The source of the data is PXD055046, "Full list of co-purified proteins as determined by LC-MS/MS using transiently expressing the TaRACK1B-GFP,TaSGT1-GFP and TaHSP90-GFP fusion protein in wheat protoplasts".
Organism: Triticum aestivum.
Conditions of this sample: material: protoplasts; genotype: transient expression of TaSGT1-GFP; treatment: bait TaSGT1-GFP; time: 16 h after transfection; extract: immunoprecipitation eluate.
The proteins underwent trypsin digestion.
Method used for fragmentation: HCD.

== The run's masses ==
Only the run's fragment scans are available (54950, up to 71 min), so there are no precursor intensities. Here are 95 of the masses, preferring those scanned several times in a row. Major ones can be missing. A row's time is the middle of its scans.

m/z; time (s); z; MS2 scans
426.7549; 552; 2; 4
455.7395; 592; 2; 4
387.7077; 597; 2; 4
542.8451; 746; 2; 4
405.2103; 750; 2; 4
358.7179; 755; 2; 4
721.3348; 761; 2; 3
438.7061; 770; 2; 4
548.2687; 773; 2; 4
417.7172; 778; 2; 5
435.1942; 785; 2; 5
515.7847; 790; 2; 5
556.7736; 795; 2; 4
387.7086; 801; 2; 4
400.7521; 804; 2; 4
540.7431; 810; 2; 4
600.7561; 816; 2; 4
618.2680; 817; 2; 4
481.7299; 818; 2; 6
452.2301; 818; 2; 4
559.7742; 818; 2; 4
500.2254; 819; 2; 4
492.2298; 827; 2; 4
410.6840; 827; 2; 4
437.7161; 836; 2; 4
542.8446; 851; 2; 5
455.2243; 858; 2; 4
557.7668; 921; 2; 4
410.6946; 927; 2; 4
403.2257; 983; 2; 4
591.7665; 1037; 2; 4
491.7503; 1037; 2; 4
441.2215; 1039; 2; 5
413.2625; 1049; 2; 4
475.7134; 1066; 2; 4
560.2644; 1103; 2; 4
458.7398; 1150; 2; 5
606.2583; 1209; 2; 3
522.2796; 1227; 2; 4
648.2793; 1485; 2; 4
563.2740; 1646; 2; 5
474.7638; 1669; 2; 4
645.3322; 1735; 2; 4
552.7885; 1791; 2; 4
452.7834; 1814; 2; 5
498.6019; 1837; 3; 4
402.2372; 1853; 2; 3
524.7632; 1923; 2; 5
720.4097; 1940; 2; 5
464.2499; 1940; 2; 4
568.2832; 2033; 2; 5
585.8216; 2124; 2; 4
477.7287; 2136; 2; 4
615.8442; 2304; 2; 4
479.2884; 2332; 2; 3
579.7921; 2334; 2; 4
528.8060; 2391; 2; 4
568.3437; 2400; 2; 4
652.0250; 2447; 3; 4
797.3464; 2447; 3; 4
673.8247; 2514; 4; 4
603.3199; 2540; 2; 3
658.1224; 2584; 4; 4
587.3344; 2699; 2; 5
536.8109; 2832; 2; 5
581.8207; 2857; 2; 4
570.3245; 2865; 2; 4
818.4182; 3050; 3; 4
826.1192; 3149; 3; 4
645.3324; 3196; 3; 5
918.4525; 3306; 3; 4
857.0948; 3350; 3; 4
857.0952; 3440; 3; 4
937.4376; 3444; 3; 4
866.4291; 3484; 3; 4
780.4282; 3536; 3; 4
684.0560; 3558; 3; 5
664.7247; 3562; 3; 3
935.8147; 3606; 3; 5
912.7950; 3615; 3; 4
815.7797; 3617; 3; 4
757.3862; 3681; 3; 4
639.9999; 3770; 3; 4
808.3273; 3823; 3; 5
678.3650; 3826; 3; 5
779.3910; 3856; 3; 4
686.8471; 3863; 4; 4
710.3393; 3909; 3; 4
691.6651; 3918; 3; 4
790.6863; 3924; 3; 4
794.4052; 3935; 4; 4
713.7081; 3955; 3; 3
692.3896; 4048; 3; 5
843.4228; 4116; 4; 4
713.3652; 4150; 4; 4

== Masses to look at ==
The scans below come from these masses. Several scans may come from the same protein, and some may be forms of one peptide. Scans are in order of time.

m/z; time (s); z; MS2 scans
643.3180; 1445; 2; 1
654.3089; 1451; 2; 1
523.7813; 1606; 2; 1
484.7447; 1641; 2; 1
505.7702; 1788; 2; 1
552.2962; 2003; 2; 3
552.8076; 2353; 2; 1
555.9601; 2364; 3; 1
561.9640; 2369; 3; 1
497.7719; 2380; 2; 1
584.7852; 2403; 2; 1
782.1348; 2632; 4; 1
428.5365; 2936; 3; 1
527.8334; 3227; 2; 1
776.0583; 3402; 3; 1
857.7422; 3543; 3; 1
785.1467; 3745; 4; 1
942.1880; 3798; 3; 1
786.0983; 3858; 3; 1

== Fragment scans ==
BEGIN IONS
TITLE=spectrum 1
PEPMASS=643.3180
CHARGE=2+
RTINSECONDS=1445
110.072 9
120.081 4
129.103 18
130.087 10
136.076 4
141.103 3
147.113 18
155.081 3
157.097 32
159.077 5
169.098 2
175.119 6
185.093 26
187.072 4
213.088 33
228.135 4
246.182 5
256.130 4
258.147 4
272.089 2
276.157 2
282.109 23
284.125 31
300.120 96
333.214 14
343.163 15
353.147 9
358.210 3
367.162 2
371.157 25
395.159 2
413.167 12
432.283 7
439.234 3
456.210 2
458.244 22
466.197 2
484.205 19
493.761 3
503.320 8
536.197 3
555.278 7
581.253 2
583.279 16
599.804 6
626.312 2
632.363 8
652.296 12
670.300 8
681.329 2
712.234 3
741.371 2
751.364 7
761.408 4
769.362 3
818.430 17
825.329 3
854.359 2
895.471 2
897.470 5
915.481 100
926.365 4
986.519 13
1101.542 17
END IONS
Sequence: SPDAPGEEAVSVK, almost certain
Annotated peaks:
915.481	y9+
300.120	b3+
213.088	internal PD
157.097	a2+
284.125	internal PDA
185.093	b2+
371.157	b4+
282.109	b3-H2O+
458.244	y9++
484.205	internal PGEEA
129.103	y1-H2O+
147.113	y1+
818.430	y8+
1101.542	y11+
343.163	a4+
333.214	y3+
986.519	y10+
413.167	internal PGEE
130.087	y1-NH3+
353.147	b4-H2O+
503.320	y5+
632.363	y6+
432.283	y4+
599.804	y12++
159.077	internal DA-CO
246.182	y2+
897.470	y9-H2O+
187.072	internal DA
761.408	y7+
258.147	internal AVS
493.761	y10++
141.103	internal AP-CO
155.081	internal PG
169.098	internal AP
854.359	b9+

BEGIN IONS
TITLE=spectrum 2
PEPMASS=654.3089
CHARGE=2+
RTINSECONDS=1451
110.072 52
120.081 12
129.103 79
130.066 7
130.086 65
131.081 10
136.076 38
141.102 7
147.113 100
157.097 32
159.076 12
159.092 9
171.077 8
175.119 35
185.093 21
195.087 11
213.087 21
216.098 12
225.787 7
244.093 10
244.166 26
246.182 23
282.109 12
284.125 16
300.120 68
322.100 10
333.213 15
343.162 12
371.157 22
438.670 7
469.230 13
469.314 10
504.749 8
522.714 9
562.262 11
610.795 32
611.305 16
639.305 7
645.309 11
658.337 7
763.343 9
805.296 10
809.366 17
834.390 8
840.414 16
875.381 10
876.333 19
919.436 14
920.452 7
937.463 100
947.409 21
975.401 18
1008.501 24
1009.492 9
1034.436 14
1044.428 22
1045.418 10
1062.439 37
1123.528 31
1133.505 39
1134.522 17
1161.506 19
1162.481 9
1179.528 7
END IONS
Compared with scan 1, the neutral mass is about 21.98 Da heavier. The peaks in common include scan 1's b2+, b3+, b4+, y1+, y2+ and y3+. Shifted by that mass, divided by the ion's charge: that scan's b9+ to 876.333, y8+ to 840.414, y9+ to 937.463, y9++ to 469.230, y10+ to 1008.501.
Sequence: SPDAPGEEAVSVK + a sodium ion in place of a proton (+21.982 Da) (site open), highly likely
Annotated peaks:
937.463	y9+
147.113	y1+
129.103	y1-H2O+
300.120	b3+
130.086	y1-NH3+
1133.505	a12+
1062.439	b11+
157.097	a2+
610.795	y12++
1123.528	y11+
1008.501	y10+
246.182	y2+
1044.428	b11-H2O+
371.157	b4+
185.093	b2+
213.087	internal PD
947.409	a10+
1161.506	b12+
876.333	b9+
975.401	b10+
284.125	internal PDA
840.414	y8+
333.213	y3+
1034.436	a11+
469.230	y9++
343.162	a4+
282.109	b3-H2O+
562.262	y11++
645.309	prec-H2O++
805.296	b8+
504.749	y10++

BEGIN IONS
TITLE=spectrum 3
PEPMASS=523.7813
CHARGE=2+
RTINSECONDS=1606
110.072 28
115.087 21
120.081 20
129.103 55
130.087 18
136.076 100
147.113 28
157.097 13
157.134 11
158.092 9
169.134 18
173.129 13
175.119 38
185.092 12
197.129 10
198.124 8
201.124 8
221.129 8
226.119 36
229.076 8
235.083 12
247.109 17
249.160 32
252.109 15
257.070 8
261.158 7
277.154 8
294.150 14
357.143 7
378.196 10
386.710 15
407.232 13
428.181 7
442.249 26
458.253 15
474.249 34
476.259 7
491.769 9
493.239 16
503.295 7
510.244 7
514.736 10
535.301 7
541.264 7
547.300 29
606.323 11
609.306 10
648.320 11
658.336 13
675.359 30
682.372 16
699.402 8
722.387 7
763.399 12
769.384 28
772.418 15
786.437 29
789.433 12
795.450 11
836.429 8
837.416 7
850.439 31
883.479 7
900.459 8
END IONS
Sequence: VPSGDAILM(+15.99)K, almost certain
Annotated peaks:
129.103	y1-H2O+
474.249	y9++
850.439	y8+
786.437	y8-CH4SO+
147.113	y1+
442.249	y9-CH4SO++
169.134	a2+
130.087	y1-NH3+
294.150	y2+
407.232	y3+
763.399	y7+
197.129	b2+
699.402	y7-CH4SO+
900.459	b9+
503.295	y4-NH3+

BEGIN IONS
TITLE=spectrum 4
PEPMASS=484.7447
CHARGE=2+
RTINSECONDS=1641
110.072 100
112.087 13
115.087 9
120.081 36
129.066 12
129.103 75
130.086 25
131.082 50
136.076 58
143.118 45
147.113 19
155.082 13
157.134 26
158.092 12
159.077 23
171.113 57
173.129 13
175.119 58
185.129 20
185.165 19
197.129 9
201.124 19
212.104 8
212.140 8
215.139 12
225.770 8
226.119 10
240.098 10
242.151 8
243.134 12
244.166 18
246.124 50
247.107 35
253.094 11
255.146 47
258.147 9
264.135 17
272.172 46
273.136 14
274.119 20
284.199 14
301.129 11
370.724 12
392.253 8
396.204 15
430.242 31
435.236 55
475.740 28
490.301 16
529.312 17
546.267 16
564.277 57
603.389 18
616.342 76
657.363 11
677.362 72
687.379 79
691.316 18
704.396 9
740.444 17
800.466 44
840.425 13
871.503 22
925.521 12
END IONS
Sequence: QYLEYPR, almost certain
Annotated peaks:
677.362	y5+
136.076	Y immonium
175.119	y1+
564.277	y4+
435.236	y3+
255.146	y2-NH3+
272.172	y2+
475.740	prec-H2O++
274.119	b2-H2O+
264.135	a2+
546.267	y4-H2O+
112.087	R-NH3 immonium
840.425	y6+
158.092	y1-NH3+

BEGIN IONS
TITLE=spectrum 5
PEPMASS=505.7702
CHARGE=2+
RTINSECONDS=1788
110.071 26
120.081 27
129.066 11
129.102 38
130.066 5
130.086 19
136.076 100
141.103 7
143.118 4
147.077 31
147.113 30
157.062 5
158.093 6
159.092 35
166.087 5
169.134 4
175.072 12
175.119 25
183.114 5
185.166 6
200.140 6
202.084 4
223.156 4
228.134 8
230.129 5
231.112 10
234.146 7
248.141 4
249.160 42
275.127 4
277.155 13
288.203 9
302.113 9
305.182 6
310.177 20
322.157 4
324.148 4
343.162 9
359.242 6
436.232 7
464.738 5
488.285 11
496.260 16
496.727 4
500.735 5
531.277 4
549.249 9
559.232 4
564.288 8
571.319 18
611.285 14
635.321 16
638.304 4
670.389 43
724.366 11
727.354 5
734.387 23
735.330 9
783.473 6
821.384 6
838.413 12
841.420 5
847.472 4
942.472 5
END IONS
Sequence: YLVM(+15.99)EAIR, almost certain
Annotated peaks:
136.076	Y immonium
670.389	y6-CH4SO+
249.160	a2+
175.119	y1+
734.387	y6+
571.319	y5-CH4SO+
635.321	y5+
277.155	b2+
488.285	y4+
288.203	y2+
783.473	y7-CH4SO+
359.242	y3+
158.093	y1-NH3+
847.472	y7+

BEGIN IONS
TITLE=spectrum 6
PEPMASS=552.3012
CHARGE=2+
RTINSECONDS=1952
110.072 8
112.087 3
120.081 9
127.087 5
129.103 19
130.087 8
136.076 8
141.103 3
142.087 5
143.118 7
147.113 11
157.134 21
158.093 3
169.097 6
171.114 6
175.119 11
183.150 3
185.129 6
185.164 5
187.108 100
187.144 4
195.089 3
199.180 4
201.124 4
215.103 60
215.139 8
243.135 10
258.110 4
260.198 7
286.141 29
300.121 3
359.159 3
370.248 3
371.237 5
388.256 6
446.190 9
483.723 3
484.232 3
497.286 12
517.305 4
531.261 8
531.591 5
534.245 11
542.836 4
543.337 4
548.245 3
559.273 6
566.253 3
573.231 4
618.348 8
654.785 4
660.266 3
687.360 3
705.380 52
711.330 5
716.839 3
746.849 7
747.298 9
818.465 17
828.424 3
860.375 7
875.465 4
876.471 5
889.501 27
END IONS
Sequence: DVAISTEQLK, almost certain
Annotated peaks:
187.108	a2+
215.103	b2+
705.380	y6+
286.141	b3+
889.501	y8+
157.134	internal AI-CO
129.103	y1-H2O+
818.465	y7+
147.113	y1+
446.190	internal STEQ
130.087	y1-NH3+
618.348	y5+
143.118	internal VA-CO
260.198	y2+
185.129	internal AI
171.114	internal VA
388.256	y3+
201.124	internal IS
258.110	internal EQ
517.305	y4+
370.248	y3-H2O+
359.159	internal TEQ

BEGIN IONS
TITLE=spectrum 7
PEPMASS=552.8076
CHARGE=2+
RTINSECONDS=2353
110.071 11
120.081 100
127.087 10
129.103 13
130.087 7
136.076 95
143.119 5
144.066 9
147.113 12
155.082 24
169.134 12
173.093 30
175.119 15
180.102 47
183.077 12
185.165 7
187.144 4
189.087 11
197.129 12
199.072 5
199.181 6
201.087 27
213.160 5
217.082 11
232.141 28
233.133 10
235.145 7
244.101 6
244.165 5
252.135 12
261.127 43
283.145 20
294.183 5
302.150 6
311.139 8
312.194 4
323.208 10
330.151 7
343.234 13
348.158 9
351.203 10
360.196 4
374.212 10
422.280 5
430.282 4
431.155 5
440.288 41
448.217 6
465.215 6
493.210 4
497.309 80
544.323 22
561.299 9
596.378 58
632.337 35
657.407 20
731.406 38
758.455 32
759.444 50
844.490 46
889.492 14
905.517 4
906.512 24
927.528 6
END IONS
Sequence: IM(+15.99)IVAITDGR, almost certain
Annotated peaks:
844.490	y8+
261.127	b2+
731.406	y7+
632.337	y6+
758.455	b7+
232.141	y2+
544.323	b5+
657.407	b6+
175.119	y1+
197.129	b2-CH4SO+
374.212	b3+
233.133	a2+
561.299	y5+
927.528	y9-CH4SO+
448.217	y4+
360.196	internal M(+15.99)IV
Likely interfering peptide: EAFYVGPPVK (2+, m/z 553.80): y1+ 147.113, b2+ 201.087, y3+ 343.234, b3+ 348.158, y4+ 440.288, y5+ 497.309, y6+ 596.378, y7+ 759.444, y8+ 906.512

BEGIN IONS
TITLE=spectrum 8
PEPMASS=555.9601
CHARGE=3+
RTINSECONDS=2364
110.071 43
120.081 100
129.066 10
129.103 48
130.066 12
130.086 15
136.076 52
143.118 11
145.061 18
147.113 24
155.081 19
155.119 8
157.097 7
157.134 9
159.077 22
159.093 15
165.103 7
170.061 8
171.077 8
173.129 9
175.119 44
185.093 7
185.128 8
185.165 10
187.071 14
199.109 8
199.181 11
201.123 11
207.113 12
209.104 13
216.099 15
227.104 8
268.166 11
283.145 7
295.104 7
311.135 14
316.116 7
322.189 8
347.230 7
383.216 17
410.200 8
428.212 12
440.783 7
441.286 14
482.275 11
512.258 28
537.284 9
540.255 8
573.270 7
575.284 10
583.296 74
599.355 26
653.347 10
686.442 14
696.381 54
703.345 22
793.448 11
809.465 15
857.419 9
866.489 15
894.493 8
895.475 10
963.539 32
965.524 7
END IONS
Sequence: SGT(-18.01)TVFQPGLLAEAHR, about even or SGTT(-18.01)VFQPGLLAEAHR, about even
The doubt is over which residue is modified.
Annotated peaks (best match):
120.081	F immonium
583.296	y5+
696.381	y6+
175.119	y1+
110.071	H immonium
963.539	y9+
512.258	y4+
703.345	b7+
155.081	internal PG
145.061	b2+
383.216	y3+
809.465	y7+
866.489	y8+
311.135	b4-H2O+
209.104	internal AH
428.212	b5+
268.166	internal PGL
482.275	y9++
201.123	internal TV
575.284	b6+
857.419	b9+
173.129	internal TV-CO
157.134	internal LA-CO
185.128	internal LA
283.145	y5-H2O++
185.093	internal T(-18.01)T
157.097	internal T(-18.01)T-CO

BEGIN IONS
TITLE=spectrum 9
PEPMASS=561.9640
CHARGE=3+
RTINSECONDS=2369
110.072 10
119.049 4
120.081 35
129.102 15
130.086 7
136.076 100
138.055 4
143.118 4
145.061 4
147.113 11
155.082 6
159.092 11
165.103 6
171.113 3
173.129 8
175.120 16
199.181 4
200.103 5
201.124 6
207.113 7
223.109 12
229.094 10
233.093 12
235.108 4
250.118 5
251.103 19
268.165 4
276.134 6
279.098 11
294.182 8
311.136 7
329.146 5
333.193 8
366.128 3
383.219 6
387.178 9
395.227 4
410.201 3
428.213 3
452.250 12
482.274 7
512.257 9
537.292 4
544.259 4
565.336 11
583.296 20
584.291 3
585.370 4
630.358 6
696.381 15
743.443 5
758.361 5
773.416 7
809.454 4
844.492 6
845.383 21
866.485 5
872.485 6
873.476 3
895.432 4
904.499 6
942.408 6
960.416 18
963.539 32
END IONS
Sequence: SGTTVFQPGLLAEAHR, almost certain
Annotated peaks:
120.081	F immonium
963.539	y9+
583.296	y5+
175.120	y1+
696.381	y6+
110.072	H immonium
512.257	y4+
482.274	y9++
383.219	y3+
329.146	b4-H2O+
866.485	y8+
145.061	b2+
268.165	internal PGL
537.292	y10-H2O++
809.454	y7+
428.213	b5-H2O+

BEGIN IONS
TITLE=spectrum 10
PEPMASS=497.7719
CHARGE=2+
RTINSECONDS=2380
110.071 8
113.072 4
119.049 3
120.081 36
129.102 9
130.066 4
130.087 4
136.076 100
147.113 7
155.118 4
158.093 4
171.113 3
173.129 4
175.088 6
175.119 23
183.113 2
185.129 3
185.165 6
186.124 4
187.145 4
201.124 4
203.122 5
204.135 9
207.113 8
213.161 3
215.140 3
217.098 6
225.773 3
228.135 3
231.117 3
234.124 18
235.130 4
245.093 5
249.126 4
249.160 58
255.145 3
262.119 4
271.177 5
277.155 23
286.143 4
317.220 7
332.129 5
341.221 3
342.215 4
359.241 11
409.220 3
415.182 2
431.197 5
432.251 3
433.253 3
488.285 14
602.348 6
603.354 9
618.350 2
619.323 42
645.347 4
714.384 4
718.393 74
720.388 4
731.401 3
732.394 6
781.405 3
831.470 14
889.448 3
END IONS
Relative to scan 5, this peptide measures about 16.00 Da lighter. The peaks in common include scan 5's b2+, y1+, y3+ and y4+. Moved by the same mass: scan 5's y5+ to 619.323, y6+ to 718.393, y7+ to 831.470.
Sequence: YLVMEAIR, almost certain
Annotated peaks:
136.076	Y immonium
718.393	y6+
249.160	a2+
619.323	y5+
277.155	b2+
175.119	y1+
831.470	y7+
488.285	y4+
359.241	y3+
185.165	internal LV-CO
271.177	y2-NH3+
332.129	internal MEA
203.122	internal VM-CO
431.197	internal VMEA
342.215	y3-NH3+
158.093	y1-NH3+
231.117	internal VM
185.129	internal AI
213.161	internal LV

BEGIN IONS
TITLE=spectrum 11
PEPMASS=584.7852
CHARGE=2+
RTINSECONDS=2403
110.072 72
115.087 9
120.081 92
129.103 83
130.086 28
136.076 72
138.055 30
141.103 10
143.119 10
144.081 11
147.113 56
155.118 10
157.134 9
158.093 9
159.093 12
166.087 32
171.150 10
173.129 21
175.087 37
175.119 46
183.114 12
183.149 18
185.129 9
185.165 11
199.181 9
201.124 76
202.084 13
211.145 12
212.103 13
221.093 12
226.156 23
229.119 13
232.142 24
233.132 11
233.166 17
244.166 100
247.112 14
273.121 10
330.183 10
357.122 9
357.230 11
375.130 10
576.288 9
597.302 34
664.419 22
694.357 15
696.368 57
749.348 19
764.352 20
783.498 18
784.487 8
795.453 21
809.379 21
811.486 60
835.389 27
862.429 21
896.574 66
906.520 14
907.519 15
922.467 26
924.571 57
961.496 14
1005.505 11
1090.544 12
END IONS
Sequence: YGLASMQGWR, more likely than not
Annotated peaks:
136.076	Y immonium
175.119	y1+
835.389	y7+
764.352	y6+
221.093	b2+
159.093	W immonium
158.093	y1-NH3+
Likely interfering peptide: DISNAYEVLSDDEKR (3+, m/z 585.28): b2+ 229.119, y6+ 749.348, y7+ 862.429, y8+ 961.496, y9+ 1090.544

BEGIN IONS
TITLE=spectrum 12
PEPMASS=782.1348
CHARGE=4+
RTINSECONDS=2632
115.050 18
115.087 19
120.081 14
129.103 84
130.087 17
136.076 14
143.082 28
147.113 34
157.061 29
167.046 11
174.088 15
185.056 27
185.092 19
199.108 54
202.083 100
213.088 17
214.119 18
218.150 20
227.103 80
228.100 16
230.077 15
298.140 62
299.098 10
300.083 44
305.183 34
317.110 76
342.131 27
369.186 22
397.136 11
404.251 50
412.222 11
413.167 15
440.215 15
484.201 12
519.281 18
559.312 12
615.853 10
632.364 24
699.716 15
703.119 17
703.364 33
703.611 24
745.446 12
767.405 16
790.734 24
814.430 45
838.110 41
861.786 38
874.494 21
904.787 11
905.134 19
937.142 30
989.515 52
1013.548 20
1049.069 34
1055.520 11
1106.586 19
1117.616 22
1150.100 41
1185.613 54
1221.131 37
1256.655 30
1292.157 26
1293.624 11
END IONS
Sequence: SNDPEAAAASDAPRPSTQELKDEILDVSAK, almost certain
Annotated peaks:
202.083	b2+
129.103	y1-H2O+
227.103	internal PE
317.110	b3+
298.140	internal PEA
199.108	internal PE-CO
1185.613	y22++
989.515	y9+
404.251	y4+
814.430	y23+++
300.083	b3-NH3+
1150.100	y21++
838.110	y24+++
861.786	y25+++
1221.131	y23++
147.113	y1+
305.183	y3+
1049.069	y19++
937.142	y27+++
1256.655	y24++
143.082	internal AA
342.131	internal DPE
185.056	b2-NH3+
1292.157	y25++
790.734	y22+++
632.364	y6+
1117.616	y10+
874.494	y8+
218.150	y2+
1013.548	y18++
115.087	internal AA-CO
1106.586	y20++
185.092	internal PS
214.119	internal AAA
519.281	y5+
130.087	y1-NH3+
213.088	internal DP
174.088	a2+
699.716	y19+++
230.077	internal ND
440.215	internal PEAAA
413.167	internal DPEA
559.312	y10++
745.446	y7+
904.787	y26+++
397.136	b4-NH3+
615.853	y11++
299.098	b3-H2O+

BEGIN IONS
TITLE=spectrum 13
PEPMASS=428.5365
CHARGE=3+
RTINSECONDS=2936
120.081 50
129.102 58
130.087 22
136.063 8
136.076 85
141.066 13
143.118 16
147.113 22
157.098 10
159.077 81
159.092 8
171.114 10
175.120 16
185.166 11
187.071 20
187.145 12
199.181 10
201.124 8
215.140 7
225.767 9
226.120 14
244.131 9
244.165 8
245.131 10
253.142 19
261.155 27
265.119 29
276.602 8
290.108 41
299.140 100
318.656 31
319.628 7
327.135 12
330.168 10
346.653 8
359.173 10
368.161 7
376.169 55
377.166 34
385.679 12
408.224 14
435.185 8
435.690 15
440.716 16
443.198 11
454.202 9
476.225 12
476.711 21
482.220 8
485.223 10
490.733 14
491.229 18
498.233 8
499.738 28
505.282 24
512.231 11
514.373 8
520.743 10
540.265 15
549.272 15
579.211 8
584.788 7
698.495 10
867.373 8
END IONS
Sequence: DAVLDGGIPFNK + a calcium ion in place of two protons (+37.947 Da) (site open), highly likely
Annotated peaks:
159.077	a2+
129.102	y1-H2O+
120.081	F immonium
499.738	y9++
261.155	y2+
505.282	y4+
130.087	y1-NH3+
147.113	y1+
187.071	b2+
253.142	y4++
491.229	y9-NH3++
549.272	y10++
540.265	y10-H2O++
490.733	y9-H2O++
408.224	y3+
443.198	y8++
359.173	internal PFN
244.131	y2-NH3+
867.373	y8-H2O+
584.788	y11++

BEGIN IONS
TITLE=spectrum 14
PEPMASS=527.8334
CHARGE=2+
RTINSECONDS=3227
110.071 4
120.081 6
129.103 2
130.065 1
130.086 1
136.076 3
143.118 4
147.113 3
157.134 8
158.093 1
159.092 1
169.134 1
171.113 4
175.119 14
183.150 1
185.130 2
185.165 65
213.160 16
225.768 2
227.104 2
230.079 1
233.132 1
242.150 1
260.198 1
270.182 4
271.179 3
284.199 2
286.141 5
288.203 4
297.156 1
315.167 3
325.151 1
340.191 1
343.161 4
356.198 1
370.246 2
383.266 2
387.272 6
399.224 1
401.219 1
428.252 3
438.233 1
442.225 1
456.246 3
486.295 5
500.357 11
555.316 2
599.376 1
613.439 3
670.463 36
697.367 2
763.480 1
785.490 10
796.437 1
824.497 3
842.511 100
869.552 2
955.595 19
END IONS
Sequence: VLGDGLLVLR, almost certain
Annotated peaks:
842.511	y8+
185.165	a2+
670.463	y6+
955.595	y9+
213.160	b2+
175.119	y1+
500.357	y4+
785.490	y7+
387.272	y3+
286.141	internal LGD
288.203	y2+
343.161	internal LGDG
171.113	internal LG
143.118	internal LG-CO
270.182	b3+
613.439	y5+
824.497	y8-H2O+
271.179	y2-NH3+
284.199	internal GLL
555.316	b6+
370.246	y3-NH3+
383.266	internal GLLV
158.093	y1-NH3+
399.224	internal DGLL
230.079	internal GDG

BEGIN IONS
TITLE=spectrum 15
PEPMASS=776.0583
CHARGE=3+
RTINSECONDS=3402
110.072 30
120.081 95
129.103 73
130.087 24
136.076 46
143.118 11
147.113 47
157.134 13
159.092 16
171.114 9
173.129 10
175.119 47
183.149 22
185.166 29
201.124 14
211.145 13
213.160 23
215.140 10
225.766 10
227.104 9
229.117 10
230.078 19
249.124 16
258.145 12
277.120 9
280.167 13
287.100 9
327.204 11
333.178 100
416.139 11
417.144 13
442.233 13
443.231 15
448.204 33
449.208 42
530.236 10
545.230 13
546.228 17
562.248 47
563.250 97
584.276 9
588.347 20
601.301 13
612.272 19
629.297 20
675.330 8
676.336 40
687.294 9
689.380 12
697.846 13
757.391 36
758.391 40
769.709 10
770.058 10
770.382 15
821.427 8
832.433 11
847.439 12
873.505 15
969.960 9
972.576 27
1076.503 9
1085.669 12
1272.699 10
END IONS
Sequence: unassigned

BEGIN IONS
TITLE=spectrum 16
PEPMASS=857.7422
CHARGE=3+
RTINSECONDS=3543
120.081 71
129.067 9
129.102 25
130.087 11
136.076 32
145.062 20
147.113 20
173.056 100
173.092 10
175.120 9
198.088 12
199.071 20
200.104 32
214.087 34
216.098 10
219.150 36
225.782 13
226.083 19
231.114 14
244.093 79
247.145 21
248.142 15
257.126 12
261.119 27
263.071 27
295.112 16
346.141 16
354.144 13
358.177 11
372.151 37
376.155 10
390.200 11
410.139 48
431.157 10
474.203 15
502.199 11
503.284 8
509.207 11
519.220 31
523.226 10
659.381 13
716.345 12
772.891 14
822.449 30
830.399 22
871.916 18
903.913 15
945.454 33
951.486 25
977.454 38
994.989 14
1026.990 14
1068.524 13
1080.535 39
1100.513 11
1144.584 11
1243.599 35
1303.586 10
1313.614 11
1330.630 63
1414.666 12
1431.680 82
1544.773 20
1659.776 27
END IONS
Sequence: unassigned

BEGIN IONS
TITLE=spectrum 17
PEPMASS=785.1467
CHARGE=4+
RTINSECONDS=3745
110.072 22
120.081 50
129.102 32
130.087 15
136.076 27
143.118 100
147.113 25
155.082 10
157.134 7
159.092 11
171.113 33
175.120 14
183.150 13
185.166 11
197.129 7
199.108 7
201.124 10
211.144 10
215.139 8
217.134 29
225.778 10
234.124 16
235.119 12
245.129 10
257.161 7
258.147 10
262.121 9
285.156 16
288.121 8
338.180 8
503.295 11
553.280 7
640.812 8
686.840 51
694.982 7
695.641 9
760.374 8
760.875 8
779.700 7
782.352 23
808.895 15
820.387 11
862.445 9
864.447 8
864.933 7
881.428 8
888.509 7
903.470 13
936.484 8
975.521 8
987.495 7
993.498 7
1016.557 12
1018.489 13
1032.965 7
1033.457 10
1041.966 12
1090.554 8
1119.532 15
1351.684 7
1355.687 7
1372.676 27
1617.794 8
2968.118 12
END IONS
Sequence: GINFDLPHVISEAQPFPGVTHVGGDMFQK, highly likely
Annotated peaks:
143.118	a2+
686.840	y13++
120.081	F immonium
171.113	b2+
129.102	y1-H2O+
217.134	internal PF-CO
1372.676	y13+
147.113	y1+
782.352	y7+
110.072	H immonium
285.156	b3+
234.124	internal NF-CO
808.895	y15++
130.087	y1-NH3+
1119.532	y10+
183.150	internal LP-CO
1018.489	y9+
235.119	internal PH
211.144	internal LP
245.129	internal PF
155.082	internal PG
258.147	y2-NH3+
201.124	internal IS
862.445	b25+++
262.121	internal NF
760.875	y14++ iso1
881.428	y8+
975.521	b9-H2O+
760.374	y14++
288.121	internal SEA
864.447	y24+++
257.161	a3+
553.280	y4+

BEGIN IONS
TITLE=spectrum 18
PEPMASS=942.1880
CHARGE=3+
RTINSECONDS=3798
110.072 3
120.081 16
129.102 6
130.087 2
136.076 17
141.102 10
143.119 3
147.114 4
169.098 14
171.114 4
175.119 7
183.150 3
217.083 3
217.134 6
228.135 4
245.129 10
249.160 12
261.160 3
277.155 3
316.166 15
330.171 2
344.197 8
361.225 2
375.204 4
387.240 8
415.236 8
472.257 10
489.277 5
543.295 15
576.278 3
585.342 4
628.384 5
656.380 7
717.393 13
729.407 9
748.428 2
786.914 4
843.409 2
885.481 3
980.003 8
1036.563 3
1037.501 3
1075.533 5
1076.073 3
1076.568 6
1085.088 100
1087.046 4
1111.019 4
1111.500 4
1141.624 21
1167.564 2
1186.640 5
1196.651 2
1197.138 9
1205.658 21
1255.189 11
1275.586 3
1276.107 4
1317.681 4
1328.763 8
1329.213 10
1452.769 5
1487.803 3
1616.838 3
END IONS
Sequence: APFVQIPLGVTEDRLIGSVDVEQSVR, highly likely
Annotated peaks:
1085.088	y20++
1205.658	y22++
1141.624	y21++
120.081	F immonium
316.166	b3+
543.295	b5+
169.098	b2+
717.393	y6+
1255.189	y23++
245.129	internal PF
472.257	y4-NH3+
141.102	a2+
729.407	y13++
1197.138	y22-NH3++
415.236	b4+
387.240	a4+
980.003	y18++
344.197	y3-NH3+
656.380	b6+
175.119	y1+
217.134	internal PF-CO
1076.568	y20-NH3++
628.384	a6+
1075.533	y10+
489.277	y4+
228.135	internal VQ
786.914	y14++
375.204	internal FVQ
171.114	internal LG
585.342	internal PFVQI
1076.073	y20-H2O++
1036.563	y19++
143.119	internal LG-CO
1196.651	y22-H2O++
361.225	y3+

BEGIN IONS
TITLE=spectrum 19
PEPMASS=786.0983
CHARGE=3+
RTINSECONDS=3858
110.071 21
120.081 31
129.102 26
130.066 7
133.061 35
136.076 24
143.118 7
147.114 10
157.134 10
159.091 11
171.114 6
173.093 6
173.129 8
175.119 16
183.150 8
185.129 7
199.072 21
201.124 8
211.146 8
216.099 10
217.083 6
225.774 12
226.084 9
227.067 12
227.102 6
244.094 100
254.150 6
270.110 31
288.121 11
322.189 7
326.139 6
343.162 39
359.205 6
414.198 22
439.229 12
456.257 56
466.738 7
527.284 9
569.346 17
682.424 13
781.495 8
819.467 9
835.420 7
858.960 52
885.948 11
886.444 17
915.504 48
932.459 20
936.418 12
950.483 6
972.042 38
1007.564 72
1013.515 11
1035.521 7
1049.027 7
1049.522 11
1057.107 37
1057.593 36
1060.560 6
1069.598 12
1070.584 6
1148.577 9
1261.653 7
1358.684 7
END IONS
Sequence: DQVAIIPFRGDYAEVLLPPSR, highly likely
Annotated peaks:
244.094	b2+
1007.564	y18++
456.257	y4+
858.960	y15++
915.504	y16++
343.162	b3+
972.042	y17++
120.081	F immonium
136.076	Y immonium
414.198	b4+
569.346	y5+
175.119	y1+
682.424	y6+
227.067	b2-NH3+
439.229	y4-NH3+
157.134	internal AI-CO
216.099	a2+
527.284	b5+
226.084	b2-H2O+
781.495	y7+
211.146	internal IP
183.150	internal IP-CO
143.118	internal VA-CO
185.129	internal AI
1358.684	b12-NH3+
326.139	b3-NH3+
171.114	internal VA
359.205	y3+

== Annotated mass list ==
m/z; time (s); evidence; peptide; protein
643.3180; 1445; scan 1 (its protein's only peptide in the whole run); SPDAPGEEAVSVK; VWFA domain-containing protein (A0A3B6TB53) (rests on one peptide)
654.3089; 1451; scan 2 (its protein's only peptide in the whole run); SPDAPGEEAVSVK with a sodium ion in place of a proton (+21.982 Da); the site is not settled; VWFA domain-containing protein (A0A3B6TB53) (rests on one peptide)
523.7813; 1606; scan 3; VPSGDAILM(+15.99)K; OMT1 (or a close relative)
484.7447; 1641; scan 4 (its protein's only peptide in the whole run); QYLEYPR; PPIase cyclophilin-type domain-containing protein (A0A9R1ERY3) (rests on one peptide)
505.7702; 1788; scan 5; YLVM(+15.99)EAIR; Mg-protoporphyrin IX chelatase (A0A3B6N089)
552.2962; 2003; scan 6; DVAISTEQLK; Mg-protoporphyrin IX chelatase (A0A3B6N089)
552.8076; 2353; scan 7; IM(+15.99)IVAITDGR; Mg-protoporphyrin IX chelatase (A0A3B6N089)
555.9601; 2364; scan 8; SGT(-18.01)TVFQPGLLAEAHR (site uncertain); Mg-protoporphyrin IX chelatase (A0A3B6N089)
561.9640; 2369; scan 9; SGTTVFQPGLLAEAHR; Mg-protoporphyrin IX chelatase (A0A3B6N089)
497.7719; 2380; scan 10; YLVMEAIR; Mg-protoporphyrin IX chelatase (A0A3B6N089)
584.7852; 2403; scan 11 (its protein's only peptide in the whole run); YGLASMQGWR (uncertain); protein-serine/threonine phosphatase (A0A9R1HK01), if the peptide is right (rests on one peptide)
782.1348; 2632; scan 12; SNDPEAAAASDAPRPSTQELKDEILDVSAK; Mg-protoporphyrin IX chelatase (A0A3B6N089)
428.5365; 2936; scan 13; DAVLDGGIPFNK and a calcium ion in place of two protons (+37.947 Da), position not fixed by the fragments; OMT1 (or a close relative)
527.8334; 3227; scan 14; VLGDGLLVLR; Peptidyl-prolyl cis-trans isomerase (A0A9R1L2U4)
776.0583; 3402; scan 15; unassigned; -
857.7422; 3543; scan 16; unassigned; -
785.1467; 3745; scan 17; GINFDLPHVISEAQPFPGVTHVGGDMFQK; OMT1
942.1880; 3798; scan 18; APFVQIPLGVTEDRLIGSVDVEQSVR; Mg-protoporphyrin IX chelatase (A0A3B6N089)
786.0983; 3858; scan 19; DQVAIIPFRGDYAEVLLPPSR; Mg-protoporphyrin IX chelatase (A0A3B6N089)

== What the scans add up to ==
- Scans 3, 13 and 17: 3 peptides of Flavone O-methyltransferase 1 (OMT1, Q84N28). These scans cover residues 142-153 and 224-262 of its 360 residues. 2 of the peptides could also come from a close relative.
- Scans 5, 6, 7, 8, 9, 10, 12, 18 and 19: 7 peptides of Mg-protoporphyrin IX chelatase (LOC123123406, A0A3B6N089). These scans cover residues 226-267, 387-404, 648-668, 711-720 and 728-757 of its 815 residues.